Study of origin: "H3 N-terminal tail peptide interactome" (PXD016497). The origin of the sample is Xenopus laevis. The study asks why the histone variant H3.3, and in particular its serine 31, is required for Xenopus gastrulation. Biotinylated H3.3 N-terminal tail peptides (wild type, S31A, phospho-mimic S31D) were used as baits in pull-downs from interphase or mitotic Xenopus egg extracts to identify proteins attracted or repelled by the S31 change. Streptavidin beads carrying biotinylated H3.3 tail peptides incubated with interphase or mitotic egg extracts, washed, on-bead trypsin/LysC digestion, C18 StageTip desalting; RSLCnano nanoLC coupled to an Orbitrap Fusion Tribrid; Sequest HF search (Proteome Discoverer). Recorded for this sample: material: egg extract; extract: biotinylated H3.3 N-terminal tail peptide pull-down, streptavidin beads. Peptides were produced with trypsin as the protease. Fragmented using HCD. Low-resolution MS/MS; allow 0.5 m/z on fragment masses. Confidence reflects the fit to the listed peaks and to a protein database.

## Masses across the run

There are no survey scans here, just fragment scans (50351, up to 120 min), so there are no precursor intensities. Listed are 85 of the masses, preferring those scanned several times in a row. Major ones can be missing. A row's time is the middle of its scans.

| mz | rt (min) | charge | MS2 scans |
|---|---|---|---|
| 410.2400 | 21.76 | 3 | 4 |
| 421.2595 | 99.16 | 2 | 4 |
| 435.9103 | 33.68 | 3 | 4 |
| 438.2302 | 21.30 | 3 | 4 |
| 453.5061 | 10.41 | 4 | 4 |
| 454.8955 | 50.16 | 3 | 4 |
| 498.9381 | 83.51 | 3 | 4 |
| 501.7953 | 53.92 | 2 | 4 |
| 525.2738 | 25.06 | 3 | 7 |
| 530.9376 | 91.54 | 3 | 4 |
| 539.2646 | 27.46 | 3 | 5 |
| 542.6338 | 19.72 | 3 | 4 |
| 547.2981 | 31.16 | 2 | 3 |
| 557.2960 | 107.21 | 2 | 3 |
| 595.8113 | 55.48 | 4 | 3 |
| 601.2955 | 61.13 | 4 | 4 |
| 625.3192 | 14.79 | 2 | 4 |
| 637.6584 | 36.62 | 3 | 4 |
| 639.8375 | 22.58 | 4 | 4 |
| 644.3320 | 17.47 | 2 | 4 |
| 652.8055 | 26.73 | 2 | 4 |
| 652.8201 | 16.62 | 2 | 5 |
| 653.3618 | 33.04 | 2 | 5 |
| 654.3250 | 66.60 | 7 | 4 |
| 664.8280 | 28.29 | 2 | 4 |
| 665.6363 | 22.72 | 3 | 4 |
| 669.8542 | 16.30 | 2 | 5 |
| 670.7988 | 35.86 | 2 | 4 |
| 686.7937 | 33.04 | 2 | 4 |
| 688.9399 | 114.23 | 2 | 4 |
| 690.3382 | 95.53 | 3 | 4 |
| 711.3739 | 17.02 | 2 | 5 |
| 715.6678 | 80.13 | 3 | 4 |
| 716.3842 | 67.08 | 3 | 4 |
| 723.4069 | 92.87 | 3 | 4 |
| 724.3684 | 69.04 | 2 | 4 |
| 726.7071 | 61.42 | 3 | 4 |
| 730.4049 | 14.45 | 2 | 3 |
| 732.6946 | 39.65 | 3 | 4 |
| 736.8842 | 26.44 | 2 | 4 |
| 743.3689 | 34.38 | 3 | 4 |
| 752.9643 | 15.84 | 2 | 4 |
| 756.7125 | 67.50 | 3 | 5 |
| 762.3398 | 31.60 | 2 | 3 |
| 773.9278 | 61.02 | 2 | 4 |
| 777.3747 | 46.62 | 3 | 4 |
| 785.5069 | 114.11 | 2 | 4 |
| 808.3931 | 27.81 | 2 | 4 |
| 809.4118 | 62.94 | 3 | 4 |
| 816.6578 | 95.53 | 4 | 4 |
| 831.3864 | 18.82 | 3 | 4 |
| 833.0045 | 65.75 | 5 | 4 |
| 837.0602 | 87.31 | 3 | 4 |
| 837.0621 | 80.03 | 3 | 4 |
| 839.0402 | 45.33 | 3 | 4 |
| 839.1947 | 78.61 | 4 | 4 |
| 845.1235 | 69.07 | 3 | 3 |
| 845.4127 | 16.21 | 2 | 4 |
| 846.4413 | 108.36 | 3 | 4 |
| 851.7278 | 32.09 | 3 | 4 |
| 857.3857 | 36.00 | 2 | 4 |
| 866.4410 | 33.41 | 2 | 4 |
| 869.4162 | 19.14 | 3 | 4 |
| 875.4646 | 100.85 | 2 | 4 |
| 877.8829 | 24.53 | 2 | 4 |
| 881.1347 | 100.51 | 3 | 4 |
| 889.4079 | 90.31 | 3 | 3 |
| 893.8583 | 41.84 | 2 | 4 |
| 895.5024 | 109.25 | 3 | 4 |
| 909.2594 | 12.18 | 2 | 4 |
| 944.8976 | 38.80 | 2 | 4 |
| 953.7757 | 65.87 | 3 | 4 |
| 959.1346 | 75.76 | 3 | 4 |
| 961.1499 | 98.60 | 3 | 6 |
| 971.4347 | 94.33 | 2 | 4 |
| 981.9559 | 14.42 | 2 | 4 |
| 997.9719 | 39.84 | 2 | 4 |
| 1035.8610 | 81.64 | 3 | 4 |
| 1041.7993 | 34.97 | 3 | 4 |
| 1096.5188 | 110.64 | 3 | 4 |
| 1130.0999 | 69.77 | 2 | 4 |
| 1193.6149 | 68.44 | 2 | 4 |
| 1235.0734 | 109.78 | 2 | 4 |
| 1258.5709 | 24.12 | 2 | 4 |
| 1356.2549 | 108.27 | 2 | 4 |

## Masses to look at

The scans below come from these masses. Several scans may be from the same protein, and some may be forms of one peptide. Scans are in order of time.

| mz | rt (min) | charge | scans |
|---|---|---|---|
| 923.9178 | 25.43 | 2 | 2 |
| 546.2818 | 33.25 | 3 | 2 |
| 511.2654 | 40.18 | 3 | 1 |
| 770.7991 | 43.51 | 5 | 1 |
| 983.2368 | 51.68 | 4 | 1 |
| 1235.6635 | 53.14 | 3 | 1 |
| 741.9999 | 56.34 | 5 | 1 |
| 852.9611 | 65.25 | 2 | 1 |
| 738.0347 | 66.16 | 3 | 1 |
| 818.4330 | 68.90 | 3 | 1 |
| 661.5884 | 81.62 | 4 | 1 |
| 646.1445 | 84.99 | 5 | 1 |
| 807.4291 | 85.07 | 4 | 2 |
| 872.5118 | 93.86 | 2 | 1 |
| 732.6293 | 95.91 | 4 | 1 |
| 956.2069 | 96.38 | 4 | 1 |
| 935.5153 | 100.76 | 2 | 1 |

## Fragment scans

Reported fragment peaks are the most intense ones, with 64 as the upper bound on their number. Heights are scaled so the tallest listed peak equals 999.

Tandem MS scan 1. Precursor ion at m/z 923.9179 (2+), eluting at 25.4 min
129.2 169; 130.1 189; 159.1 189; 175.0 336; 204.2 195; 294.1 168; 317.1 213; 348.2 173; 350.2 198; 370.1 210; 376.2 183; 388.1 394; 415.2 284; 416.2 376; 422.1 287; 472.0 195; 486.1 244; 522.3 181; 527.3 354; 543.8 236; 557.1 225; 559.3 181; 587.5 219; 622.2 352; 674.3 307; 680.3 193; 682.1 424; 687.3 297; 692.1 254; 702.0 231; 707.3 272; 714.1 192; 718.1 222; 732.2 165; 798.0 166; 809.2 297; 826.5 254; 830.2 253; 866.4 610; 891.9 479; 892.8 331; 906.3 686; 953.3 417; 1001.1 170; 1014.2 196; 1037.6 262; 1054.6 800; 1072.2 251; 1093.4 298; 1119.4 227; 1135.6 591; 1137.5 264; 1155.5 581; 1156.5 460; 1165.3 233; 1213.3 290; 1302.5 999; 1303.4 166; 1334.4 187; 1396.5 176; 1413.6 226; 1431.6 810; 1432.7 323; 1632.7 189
Best hit: SATGVEFTTSGTSNTDSGK (near certain)
Source protein: Non-selective voltage-gated ion channel VDAC2 (vdac2, P81004)
Fragment matches: y1-H2O (129.2) | y1-NH3 (130.1) | b2 (159.1) | y2 (204.2) | b4 (317.1) | a5 or y4-H2O (388.1) | b5 (416.2) | b6-H2O (527.3) | b7-H2O (674.3) | b7 (692.1) | y8 (809.2) | y9 (866.4) | y10 (953.3) | y11 (1054.6) | y12-H2O (1137.5) | y12 (1155.5) | y12 13C (1156.5) | y13 (1302.5) | y13 13C (1303.4) | y14-H2O or a15 (1413.6) | y14 (1431.6) | y14 13C (1432.7)

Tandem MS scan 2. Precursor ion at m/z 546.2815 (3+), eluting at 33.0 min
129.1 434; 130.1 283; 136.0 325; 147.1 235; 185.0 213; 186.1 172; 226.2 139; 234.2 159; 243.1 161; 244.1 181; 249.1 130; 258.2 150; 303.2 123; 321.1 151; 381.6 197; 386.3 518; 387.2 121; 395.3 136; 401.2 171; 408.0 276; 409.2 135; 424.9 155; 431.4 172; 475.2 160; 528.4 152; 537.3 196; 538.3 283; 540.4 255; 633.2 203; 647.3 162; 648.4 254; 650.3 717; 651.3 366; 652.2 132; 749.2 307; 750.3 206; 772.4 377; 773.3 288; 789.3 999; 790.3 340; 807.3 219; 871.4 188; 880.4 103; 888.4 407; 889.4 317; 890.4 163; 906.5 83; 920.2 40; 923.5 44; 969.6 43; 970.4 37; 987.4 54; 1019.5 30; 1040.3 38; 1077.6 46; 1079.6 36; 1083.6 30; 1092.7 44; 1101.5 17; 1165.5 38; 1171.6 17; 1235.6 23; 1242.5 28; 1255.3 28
Best hit: QLRFEDVVNQSSSK (near certain)
Source protein: Nucleolysin TIAR (XELAEV_18034300mg, A0A974CE65)
Fragment matches: y1-H2O (129.1) | y1 (147.1) | y2 (234.2) | y3-H2O (303.2) | y3 (321.1) | b6++ (395.3) | y4 (408.0) | y8++ (424.9) | b4-NH3 (528.4) | prec-H2O+++ (540.4) | y6-NH3 (633.2) | y6 (650.3) | y6 13C (651.3) | y7 (749.2) | b6-NH3 (772.4) | b6 (789.3) | b6 13C (790.3) | b7 (888.4) | b8-H2O (969.6) | b8 (987.4) | b9-H2O (1083.6) | b9 (1101.5)

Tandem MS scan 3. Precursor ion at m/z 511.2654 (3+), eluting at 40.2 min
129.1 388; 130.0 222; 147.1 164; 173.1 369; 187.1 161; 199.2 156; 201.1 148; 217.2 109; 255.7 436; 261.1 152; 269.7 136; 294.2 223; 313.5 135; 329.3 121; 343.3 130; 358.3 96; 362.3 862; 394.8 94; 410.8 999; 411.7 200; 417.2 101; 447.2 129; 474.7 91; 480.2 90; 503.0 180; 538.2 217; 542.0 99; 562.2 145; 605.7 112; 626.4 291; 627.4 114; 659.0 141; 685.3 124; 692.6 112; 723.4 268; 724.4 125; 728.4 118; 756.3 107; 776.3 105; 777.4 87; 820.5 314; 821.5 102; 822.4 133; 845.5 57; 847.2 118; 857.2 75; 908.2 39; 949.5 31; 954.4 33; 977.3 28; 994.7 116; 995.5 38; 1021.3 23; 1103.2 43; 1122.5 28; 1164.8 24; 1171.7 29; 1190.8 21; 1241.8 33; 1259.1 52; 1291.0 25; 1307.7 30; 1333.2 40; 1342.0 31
Best hit: RHPFFATIDWNK (near certain)
Source protein: a variant or close relative of Ribosomal protein S6 kinase (rps6ka3.L, Q9PTN1)
Fragment matches: a1 or y1-H2O (129.1) | y1 (147.1) | y2 (261.1) | b4++ (269.7) | b2 (294.2) | b5++ (343.3) | y3 (447.2) | b4 (538.2) | y4 (562.2) | b5 (685.3) | b6 (756.3) | y6 (776.3)

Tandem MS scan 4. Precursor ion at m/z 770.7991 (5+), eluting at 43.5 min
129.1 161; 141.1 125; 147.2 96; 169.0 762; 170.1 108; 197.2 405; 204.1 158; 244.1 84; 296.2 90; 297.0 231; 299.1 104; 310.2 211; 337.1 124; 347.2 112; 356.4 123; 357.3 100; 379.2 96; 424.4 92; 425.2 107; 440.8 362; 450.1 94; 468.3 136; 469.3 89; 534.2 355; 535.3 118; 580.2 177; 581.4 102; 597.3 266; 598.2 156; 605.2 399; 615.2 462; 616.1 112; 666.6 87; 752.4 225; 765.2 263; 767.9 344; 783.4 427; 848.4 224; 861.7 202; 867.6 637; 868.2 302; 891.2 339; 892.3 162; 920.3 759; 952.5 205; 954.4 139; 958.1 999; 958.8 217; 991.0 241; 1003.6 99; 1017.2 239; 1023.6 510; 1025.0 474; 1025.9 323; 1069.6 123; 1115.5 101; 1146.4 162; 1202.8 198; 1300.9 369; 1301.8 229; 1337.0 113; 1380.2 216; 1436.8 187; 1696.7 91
Best hit: QGQETAPAPVLSAPVLNKPKKPLGSGNTDDSFAGGSEGK (very likely)
Source protein: Microtubule-associated protein RP/EB family member 1 (mapre1.S, Q8UW77)
Fragment matches: y1-H2O (129.1) | y1 (147.2) | b2-NH3 (169.0) | y2 (204.1) | b3-H2O (296.2) | b3-NH3 (297.0) | b4-H2O (425.2) | b9++ (440.8) | y6 (534.2) | y6 13C (535.3) | b6-H2O (597.3) | y7 (605.2) | b6 (615.2) | b6 13C (616.1) | y8 (752.4) | b8-H2O (765.2) | b8 (783.4) | y18++ (848.4) | y26+++ (867.6) | y27+++ (891.2) | y28+++ (920.3) | y10 (954.4) | y29+++ (958.1) | y30+++ (991.0) | y31+++ (1023.6) | y21++ (1025.0) | y11 (1069.6) | y23++ (1146.4) | y24++ or b24-H2O++ (1202.8) | y26++ (1300.9)

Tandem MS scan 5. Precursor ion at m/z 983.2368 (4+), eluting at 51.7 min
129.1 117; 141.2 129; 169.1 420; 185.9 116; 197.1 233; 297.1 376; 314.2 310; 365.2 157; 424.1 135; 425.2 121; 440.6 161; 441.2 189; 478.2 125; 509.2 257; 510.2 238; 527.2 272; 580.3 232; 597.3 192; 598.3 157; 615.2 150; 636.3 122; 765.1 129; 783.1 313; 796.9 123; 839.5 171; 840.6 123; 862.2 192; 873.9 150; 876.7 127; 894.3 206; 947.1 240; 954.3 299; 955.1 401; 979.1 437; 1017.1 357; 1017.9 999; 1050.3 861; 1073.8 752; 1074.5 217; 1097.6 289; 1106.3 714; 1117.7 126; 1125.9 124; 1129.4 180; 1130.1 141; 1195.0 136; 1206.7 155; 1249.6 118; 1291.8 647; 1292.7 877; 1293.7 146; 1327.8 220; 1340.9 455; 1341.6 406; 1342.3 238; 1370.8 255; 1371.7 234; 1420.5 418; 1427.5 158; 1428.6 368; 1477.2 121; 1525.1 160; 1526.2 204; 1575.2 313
Best hit: QGQETAPAPVLSAPVLNKPKKPLGS(ph)GNTDDSFAGGSEGK (long shot); or QGQETAPAPVLS(ph)APVLNKPKKPLGSGNTDDSFAGGSEGK (long shot); or QGQETAPAPVLSAPVLNKPKKPLGSGNT(ph)DDSFAGGSEGK (long shot); or QGQETAPAPVLSAPVLNKPKKPLGSGNTDDSFAGGS(ph)EGK (long shot)
Source protein: Microtubule-associated protein RP/EB family member 1 (mapre1.S, Q8UW77), if the peptide is right
Fragment matches for the leading candidate: y1-H2O (129.1) | b2 or y2-H2O (185.9) | b3-NH3 (297.1) | b3 (314.2) | b5-NH3 (527.2) | b6-H2O (597.3) | b6 (615.2) | b8-H2O (765.1) | b8 or y16++ (783.1) | y9 or y18-H3PO4++ (839.5) | b9-H2O or y25+++ (862.2) | y26+++ (894.3) | y10 (954.3) | y30+++ (1017.9) | y32+++ (1073.8) | b11-H2O (1074.5) | b22-H2O++ (1117.7) | y22++ (1129.4) | y25++ or y26-H3PO4++ (1291.8) | y26++ (1340.9) | y14 (1341.6) | y28-H3PO4++ (1370.8) | b15-H2O (1428.6) | y30++ (1526.2)

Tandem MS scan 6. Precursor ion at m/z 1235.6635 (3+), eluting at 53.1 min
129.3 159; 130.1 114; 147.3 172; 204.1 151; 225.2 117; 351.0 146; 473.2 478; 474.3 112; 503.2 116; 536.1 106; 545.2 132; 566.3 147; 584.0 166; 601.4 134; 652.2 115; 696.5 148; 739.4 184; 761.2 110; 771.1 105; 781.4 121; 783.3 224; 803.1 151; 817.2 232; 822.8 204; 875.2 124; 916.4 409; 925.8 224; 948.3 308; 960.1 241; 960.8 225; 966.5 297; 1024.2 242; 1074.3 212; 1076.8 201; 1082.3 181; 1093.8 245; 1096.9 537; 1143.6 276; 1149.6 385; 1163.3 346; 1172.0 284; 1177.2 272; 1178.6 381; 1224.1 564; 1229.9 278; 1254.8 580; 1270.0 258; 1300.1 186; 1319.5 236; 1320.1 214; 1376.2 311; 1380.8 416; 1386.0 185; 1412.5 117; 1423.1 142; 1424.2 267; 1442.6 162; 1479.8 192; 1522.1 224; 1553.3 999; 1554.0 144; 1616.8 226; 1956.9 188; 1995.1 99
Best hit: TAVSNKPAQGIGKKPATVGNGEDESAELIQQINVLK (very likely)
Source protein: Microtubule-associated protein RP/EB family member 1 (mapre1.S, Q8UW77)
Fragment matches: y1 (147.3) | y4 or b5 (473.2) | b6 (601.4) | y6-H2O (696.5) | b15++ (739.4) | b18++ (875.2) | b20++ (960.8) | b34+++ (1149.6) | y22++ (1163.3) | y34+++ (1178.6) | prec-H2O+++ (1229.9) | b26++ (1254.8) | y25++ (1320.1) | y26++ or b28++ (1376.2) | b14 (1380.8) | b29-H2O++ (1423.1) | b32++ or y31++ (1616.8) | y18 (1956.9)

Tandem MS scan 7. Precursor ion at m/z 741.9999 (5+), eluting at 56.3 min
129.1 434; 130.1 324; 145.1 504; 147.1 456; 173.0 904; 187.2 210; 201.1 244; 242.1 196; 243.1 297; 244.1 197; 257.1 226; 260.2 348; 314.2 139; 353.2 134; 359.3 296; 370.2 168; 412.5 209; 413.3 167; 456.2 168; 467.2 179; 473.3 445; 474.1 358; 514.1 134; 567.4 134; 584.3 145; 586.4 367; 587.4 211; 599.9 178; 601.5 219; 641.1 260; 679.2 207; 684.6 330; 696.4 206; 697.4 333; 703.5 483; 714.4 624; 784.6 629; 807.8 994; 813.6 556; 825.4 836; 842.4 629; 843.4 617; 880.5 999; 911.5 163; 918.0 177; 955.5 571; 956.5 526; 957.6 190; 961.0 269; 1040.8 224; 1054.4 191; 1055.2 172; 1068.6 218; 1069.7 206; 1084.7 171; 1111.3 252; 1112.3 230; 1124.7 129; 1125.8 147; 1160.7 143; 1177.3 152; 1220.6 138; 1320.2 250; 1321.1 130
Against scan 6, this peptide measures about 0.99 Da heavier. Recurring here: that scan's b20++, y1 and y25++.
Best hit: TAVSNKPAQGIGKKPATVGN(deam)GEDESAELIQQINVLK (likely); or TAVSNKPAQGIGKKPATVGNGEDESAELIQ(deam)QINVLK (long shot); or TAVSN(deam)KPAQGIGKKPATVGNGEDESAELIQQINVLK (long shot)
Source protein: Microtubule-associated protein RP/EB family member 1 (mapre1.S, Q8UW77)
Fragment matches for the leading candidate: y1-H2O (129.1) | a2 (145.1) | y1 (147.1) | b2 (173.0) | y2-H2O (242.1) | y2-NH3 (243.1) | y2 (260.2) | y3 (359.3) | b5-NH3 or y4-NH3 (456.2) | y4 (473.3) | b6-NH3 (584.3) | y5 (586.4) | b20+++ (641.1) | y6 (714.4) | b24+++ (784.6) | b25+++ (813.6) | b17++ or y7-NH3 (825.4) | y7 (842.4) | b28+++ or y26+++ (918.0) | y8 (955.5) | b20++ (961.0) | b22++ (1054.4) | y9 (1068.6) | b12 (1124.7) | y25++ (1320.2)

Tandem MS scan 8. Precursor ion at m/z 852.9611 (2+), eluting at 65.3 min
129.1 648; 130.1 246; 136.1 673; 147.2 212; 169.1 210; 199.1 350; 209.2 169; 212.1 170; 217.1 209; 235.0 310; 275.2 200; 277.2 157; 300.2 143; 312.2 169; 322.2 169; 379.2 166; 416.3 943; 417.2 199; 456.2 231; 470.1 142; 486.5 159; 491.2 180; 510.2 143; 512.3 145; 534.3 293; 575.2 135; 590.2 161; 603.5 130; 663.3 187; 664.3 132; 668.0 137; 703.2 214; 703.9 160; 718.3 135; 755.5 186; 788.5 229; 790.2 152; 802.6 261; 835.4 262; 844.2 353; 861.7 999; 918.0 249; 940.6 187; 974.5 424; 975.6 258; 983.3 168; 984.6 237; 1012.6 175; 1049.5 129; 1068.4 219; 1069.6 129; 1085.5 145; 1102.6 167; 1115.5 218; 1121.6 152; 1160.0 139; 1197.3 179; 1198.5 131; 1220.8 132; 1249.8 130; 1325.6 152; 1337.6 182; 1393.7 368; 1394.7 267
Best hit: TPIGSFQGTLSSLPATK (near certain)
Source protein: Acetyl-CoA acetyltransferase A, mitochondrial (acat1-a, Q6NU46) (or a close relative)
Fragment matches: y1-H2O (129.1) | y1 (147.2) | b2 (199.1) | b3 (312.2) | y4 (416.3) | y4 13C (417.2) | b5 (456.2) | y5-NH3 (512.3) | b8 (788.5) | y16++ (802.6) | prec-H2O++ (844.2) | y10 (974.5) | y10 13C (975.6) | b10-H2O (984.6) | y11-NH3 (1085.5) | y11 (1102.6) | y12 (1249.8) | y14 (1393.7) | y14 13C (1394.7)

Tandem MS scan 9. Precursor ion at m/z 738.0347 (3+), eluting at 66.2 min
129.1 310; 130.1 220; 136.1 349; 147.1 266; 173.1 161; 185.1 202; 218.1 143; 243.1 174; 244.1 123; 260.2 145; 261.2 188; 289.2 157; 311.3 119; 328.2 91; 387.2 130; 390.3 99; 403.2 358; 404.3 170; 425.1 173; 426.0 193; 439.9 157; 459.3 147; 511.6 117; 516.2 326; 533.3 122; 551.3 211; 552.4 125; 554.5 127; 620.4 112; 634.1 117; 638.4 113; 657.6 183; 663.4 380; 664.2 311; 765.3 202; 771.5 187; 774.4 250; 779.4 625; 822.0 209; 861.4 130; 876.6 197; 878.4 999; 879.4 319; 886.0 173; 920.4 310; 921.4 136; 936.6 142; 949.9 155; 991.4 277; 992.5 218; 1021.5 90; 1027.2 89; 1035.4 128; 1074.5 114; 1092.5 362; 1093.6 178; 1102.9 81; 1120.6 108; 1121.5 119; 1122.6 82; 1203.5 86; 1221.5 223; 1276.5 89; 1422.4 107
Best hit: LGEHNIDVLEGNEQFINAAK picked at isotope +1 (very likely); or VVKLHSLAEHAEMCDFSPAK (long shot)
Source protein: Trypsin (P00761, Sus scrofa), a common contaminant
Fragment matches for the leading candidate: y1-H2O (129.1) | y1 (147.1) | y2 (218.1) | y3 (289.2) | b7++ (390.3) | y4 (403.2) | b8++ (439.9) | y5 (516.2) | b5-H2O (533.3) | b5 (551.3) | y6 (663.4) | y14++ or y7-NH3 (774.4) | b7 (779.4) | y15-H2O++ (822.0) | b8-NH3 (861.4) | b8 (878.4) | b8 13C (879.4) | y8 (920.4) | y8 13C (921.4) | b9 (991.4) | b9 13C (992.5) | y18++ (1021.5) | y10-NH3 (1074.5) | b10 (1120.6)

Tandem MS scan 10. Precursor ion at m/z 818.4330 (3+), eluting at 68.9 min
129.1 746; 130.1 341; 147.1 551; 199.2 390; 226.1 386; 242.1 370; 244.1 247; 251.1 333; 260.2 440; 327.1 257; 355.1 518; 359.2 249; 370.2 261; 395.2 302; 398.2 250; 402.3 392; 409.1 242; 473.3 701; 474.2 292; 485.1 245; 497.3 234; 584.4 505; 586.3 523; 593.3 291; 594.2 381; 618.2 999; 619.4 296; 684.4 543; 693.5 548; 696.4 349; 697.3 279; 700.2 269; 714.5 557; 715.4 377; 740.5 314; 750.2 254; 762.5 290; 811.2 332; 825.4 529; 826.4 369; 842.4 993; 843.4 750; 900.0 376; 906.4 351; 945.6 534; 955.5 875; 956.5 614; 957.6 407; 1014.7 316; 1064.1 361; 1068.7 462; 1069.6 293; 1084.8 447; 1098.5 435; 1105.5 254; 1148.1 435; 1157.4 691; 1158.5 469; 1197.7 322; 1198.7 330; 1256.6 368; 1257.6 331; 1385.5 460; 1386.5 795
Best hit: KPATVGNGEDESAELIQQINVLK (near certain)
Source protein: Microtubule-associated protein RP/EB family member 1 (mapre1.S, Q8UW77)
Fragment matches: y1-H2O (129.1) | y1 (147.1) | b2 (226.1) | y2-H2O (242.1) | y2 (260.2) | y3 (359.2) | a4 (370.2) | b4 (398.2) | y4 (473.3) | y4 13C (474.2) | b10++ (485.1) | b5 (497.3) | y5 (586.3) | b12++ (593.3) | b14++ (693.5) | y6-H2O (696.4) | y6 (714.5) | b15++ (750.2) | y7 (842.4) | y8 (955.5) | y8 13C (956.5) | y9 (1068.7) | y9 13C (1069.6) | b11 (1098.5) | y21-H2O++ (1105.5) | y10 (1197.7) | b13 (1256.6) | b13 13C (1257.6) | b14 (1385.5)

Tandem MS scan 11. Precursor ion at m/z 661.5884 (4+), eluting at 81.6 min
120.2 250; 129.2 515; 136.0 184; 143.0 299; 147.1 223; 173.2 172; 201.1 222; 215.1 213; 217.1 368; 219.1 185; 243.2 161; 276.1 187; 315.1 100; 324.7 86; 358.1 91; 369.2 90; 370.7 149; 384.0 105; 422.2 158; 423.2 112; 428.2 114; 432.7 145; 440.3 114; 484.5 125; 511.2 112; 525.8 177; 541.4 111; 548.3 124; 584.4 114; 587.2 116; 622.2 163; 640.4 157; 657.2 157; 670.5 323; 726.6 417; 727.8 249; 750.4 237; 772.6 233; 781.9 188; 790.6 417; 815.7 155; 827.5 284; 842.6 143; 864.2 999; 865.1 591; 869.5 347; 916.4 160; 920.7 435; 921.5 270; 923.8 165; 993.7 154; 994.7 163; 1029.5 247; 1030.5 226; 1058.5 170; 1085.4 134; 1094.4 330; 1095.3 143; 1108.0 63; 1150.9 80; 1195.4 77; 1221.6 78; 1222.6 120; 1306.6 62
Best hit: AANSLEAFIFETQDKLDQAEFKK (near certain)
Source protein: Hypoxia up-regulated protein 1 (hyou1.S, A0A8J0U6D9)
Fragment matches: imm(F) (120.2) | y1-H2O or b3++ (129.2) | b2 (143.0) | y1 (147.1) | y4++ (276.1) | y3 (422.2) | y12+++ (484.5) | y5 (622.2) | y6 (750.4) | y13++ (790.6) | y14++ (864.2) | y15++ (920.7) | y17++ (1029.5) | y18++ (1094.4) | y19++ (1150.9) | y10 (1221.6)

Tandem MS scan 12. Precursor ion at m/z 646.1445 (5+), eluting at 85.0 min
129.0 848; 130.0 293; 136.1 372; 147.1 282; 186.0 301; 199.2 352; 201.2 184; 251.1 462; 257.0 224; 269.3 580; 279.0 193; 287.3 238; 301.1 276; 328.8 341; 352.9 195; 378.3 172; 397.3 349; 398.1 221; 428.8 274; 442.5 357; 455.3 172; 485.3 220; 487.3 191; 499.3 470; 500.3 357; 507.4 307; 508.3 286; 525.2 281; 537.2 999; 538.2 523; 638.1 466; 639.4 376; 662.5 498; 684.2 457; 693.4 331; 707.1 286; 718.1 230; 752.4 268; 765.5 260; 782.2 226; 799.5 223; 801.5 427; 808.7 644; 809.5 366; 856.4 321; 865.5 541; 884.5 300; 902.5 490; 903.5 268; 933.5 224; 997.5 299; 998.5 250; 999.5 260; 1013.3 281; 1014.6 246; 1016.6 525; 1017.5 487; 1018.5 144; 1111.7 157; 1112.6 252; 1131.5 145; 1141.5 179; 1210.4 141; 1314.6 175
Best hit: MFKPPMPPSRMDSLLIAGQINTYIQHIK (near certain)
Source protein: Eukaryotic translation initiation factor 3 subunit H (EIF3H, A0A974CPR7)
Fragment matches: imm(Y) (136.1) | y1 (147.1) | y3++ (199.2) | a2 (251.1) | b2 (279.0) | b5++ (301.1) | y3 (397.3) | b4-NH3 (487.3) | b9++ (507.4) | y4 (525.2) | y12++ (693.4) | b14-H2O++ (799.5) | y6 (801.5) | b14++ (808.7) | b22+++ (809.5) | y7 (902.5) | y7 13C (903.5) | y8-NH3 (999.5) | y8 (1016.6) | y9-H2O (1111.7) | y9-NH3 (1112.6) | y11 (1314.6)

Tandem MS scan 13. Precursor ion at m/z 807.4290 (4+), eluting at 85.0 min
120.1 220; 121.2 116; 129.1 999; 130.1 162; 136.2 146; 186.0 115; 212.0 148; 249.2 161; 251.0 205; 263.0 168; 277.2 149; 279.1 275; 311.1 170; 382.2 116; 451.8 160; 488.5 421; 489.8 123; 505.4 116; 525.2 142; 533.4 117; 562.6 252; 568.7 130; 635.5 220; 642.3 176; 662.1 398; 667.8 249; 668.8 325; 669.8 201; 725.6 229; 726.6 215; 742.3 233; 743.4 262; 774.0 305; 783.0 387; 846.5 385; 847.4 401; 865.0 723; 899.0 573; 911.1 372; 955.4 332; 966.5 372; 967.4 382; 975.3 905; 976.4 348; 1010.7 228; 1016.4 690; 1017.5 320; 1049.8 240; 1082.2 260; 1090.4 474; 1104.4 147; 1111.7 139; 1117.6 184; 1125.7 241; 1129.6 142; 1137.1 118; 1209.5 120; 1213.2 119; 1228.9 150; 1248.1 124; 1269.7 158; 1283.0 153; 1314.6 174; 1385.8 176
Same neutral mass as scan 12, in a different charge state and at about the same time. The peaks in common include scan 12's b2, y4, y8 and y11.
Best hit: MFKPPMPPSRMDSLLIAGQINTYIQHIK (very likely)
Source protein: Eukaryotic translation initiation factor 3 subunit H (EIF3H, A0A974CPR7)
Fragment matches: imm(F) (120.1) | y1-H2O (129.1) | imm(Y) (136.2) | b2 (279.1) | y7++ (451.8) | y4 (525.2) | b15++ (865.0) | y8 (1016.4) | y8 13C (1017.5) | b19++ (1049.8) | y9-H2O (1111.7) | y9 (1129.6) | y22++ (1248.1) | y11 (1314.6) | y12 (1385.8)

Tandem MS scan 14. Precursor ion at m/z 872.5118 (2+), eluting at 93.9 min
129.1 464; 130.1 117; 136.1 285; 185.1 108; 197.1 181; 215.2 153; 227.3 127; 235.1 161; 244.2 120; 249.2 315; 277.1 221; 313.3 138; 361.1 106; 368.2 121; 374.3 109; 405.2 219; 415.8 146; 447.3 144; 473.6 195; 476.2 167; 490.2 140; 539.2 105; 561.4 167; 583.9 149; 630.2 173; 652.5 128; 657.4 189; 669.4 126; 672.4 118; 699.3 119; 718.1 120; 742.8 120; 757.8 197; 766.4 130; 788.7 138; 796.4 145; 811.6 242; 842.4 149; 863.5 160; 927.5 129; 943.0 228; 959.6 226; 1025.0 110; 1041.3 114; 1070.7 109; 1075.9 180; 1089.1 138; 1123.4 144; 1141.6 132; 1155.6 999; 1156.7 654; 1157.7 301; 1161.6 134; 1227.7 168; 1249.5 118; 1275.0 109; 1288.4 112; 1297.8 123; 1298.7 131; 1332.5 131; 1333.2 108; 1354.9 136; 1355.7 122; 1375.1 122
Best hit: YIIGAAPVAYGLPVALR (very likely)
Source protein: separase (espl1.L, A0A8J1MAZ5)
Fragment matches: a2 (249.2) | b2 (277.1) | b4 (447.3) | a5 (490.2) | a6 (561.4) | prec-H2O++ (863.5) | y9 (959.6) | y11 (1155.6) | y11 13C (1156.7) | y13 (1297.8) | y14 (1354.9) | y14 13C (1355.7)

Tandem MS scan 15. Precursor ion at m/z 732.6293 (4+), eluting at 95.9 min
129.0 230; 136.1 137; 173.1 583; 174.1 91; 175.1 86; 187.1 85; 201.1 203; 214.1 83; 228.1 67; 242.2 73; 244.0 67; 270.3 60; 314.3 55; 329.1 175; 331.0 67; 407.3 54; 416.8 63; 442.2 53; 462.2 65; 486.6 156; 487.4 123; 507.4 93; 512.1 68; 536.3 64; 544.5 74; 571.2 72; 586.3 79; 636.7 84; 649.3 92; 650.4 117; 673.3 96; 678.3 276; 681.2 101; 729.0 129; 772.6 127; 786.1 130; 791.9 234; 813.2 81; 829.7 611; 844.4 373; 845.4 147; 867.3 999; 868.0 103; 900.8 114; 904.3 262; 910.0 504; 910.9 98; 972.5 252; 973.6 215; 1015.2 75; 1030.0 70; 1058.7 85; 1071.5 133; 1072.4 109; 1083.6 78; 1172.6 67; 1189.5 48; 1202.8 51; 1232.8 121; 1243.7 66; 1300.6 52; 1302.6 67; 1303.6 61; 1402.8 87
Best hit: SLQLLMDRVDELSQDIVKYNTYQR (very likely)
Source protein: Eukaryotic translation initiation factor 3 subunit H (EIF3H, A0A974CPR7)
Fragment matches: imm(Y) (136.1) | a2 (173.1) | y1 (175.1) | b2 (201.1) | b3 (329.1) | b4 (442.2) | y8++ (536.3) | y10++ (650.4) | y5 (681.2) | y19+++ (791.9) | y20+++ (829.7) | y6 (844.4) | y6 13C (845.4) | y21+++ (867.3) | y22+++ (910.0) | y7 (972.5) | y8 (1071.5) | y8 13C (1072.4) | y20++ (1243.7) | b11 (1300.6)

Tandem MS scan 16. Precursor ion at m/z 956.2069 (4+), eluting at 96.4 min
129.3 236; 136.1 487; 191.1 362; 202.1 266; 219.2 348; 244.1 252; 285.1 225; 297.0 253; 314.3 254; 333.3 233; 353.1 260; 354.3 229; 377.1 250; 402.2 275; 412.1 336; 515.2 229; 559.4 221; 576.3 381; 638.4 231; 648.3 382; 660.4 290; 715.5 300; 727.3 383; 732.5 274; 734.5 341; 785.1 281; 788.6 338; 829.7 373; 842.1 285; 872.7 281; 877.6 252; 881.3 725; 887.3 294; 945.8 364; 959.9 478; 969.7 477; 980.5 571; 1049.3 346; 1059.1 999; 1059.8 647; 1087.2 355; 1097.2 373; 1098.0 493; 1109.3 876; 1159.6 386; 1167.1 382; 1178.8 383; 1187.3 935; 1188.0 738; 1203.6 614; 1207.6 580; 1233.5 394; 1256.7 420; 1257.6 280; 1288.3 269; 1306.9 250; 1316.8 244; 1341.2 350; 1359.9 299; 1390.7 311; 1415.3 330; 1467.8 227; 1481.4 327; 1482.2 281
Best hit: AFNSIDPTFDNNIPSKNEGKDNFFEVFSPVFER (very likely)
Source protein: DnaJ homolog subfamily C member 2 (dnajc2.S, A0A974HRH8)
Fragment matches: a2 (191.1) | b2 (219.2) | b4-H2O (402.2) | b5-H2O (515.2) | b6 (648.3) | b7-H2O (727.3) | y21+++ (829.7) | y7 (881.3) | y8 (980.5) | y27+++ or b28+++ (1059.1) | y28+++ (1097.2) | y20++ (1187.3) | y10 (1256.7) | y10 13C (1257.6) | y24++ (1415.3)

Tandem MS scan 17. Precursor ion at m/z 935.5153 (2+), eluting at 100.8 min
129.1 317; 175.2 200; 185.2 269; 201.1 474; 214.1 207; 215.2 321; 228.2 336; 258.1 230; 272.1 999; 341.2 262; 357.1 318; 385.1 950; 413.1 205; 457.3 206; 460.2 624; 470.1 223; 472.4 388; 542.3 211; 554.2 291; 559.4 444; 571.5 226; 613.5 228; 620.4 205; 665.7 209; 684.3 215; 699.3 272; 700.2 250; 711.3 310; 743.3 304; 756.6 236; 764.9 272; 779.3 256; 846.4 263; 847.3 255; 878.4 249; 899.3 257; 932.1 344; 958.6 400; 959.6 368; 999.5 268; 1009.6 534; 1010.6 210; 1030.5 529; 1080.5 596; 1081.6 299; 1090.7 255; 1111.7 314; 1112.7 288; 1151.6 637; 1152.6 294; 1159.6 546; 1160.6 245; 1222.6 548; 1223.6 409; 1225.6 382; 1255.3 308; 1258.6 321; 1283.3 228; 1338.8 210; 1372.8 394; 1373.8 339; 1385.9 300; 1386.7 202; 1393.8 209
Best hit: AEALINVEASEAIVKALE (near certain)
Source protein: ATP synthase F(1) complex subunit delta, mitochondrial (atp5f1d.L, Q66KY9)
Fragment matches: b2 (201.1) | b3 (272.1) | b4 (385.1) | y4 (460.2) | y5-NH3 (542.3) | y5 (559.4) | y11-H2O++ (571.5) | b7 (711.3) | y7 or y14++ (743.3) | y9 (959.6) | y10 (1030.5) | y11 (1159.6) | y11 13C (1160.6) | y12 (1258.6) | y13 (1372.8) | y13 13C (1373.8) | b14-NH3 (1393.8)

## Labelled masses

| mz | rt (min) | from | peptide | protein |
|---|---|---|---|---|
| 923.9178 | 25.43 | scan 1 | SATGVEFTTSGTSNTDSGK | vdac2 |
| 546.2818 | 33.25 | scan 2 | QLRFEDVVNQSSSK | Nucleolysin TIAR (A0A974CE65) |
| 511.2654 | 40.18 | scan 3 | RHPFFATIDWNK | a variant or close relative of rps6ka3.L |
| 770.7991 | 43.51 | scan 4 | QGQETAPAPVLSAPVLNKPKKPLGSGNTDDSFAGGSEGK | mapre1.S |
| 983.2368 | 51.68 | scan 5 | QGQETAPAPVLSAPVLNKPKKPLGS(ph)GNTDDSFAGGSEGK (only a guess) | mapre1.S, if the peptide is right |
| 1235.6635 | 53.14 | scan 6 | TAVSNKPAQGIGKKPATVGNGEDESAELIQQINVLK | mapre1.S |
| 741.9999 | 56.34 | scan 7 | TAVSNKPAQGIGKKPATVGN(deam)GEDESAELIQQINVLK (site uncertain) | mapre1.S |
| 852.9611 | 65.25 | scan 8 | TPIGSFQGTLSSLPATK | acat1-a (or a close relative) |
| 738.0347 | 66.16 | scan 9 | LGEHNIDVLEGNEQFINAAK picked at isotope +1 | Trypsin (P00761) of Sus scrofa, a contaminant |
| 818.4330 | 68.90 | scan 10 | KPATVGNGEDESAELIQQINVLK | mapre1.S |
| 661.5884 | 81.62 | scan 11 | AANSLEAFIFETQDKLDQAEFKK | hyou1.S |
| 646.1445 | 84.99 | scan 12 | MFKPPMPPSRMDSLLIAGQINTYIQHIK | EIF3H |
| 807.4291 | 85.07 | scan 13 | MFKPPMPPSRMDSLLIAGQINTYIQHIK | EIF3H |
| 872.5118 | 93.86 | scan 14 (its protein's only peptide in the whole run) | YIIGAAPVAYGLPVALR | espl1.L (rests on one peptide) |
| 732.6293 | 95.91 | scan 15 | SLQLLMDRVDELSQDIVKYNTYQR | EIF3H |
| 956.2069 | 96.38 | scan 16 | AFNSIDPTFDNNIPSKNEGKDNFFEVFSPVFER | dnajc2.S |
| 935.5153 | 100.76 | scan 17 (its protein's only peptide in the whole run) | AEALINVEASEAIVKALE | atp5f1d.L (rests on one peptide) |

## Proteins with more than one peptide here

- Scans 4, 6, 7 and 10: 3 peptides of Microtubule-associated protein RP/EB family member 1 (mapre1.S, Q8UW77). These scans cover residues 131-169 and 196-231 of its 295 residues. Scan 5 may belong here too.
- Scans 12, 13 and 15: 2 peptides of Eukaryotic translation initiation factor 3 subunit H (EIF3H, A0A974CPR7). These scans cover residues 224-247 and 286-313 of its 334 residues.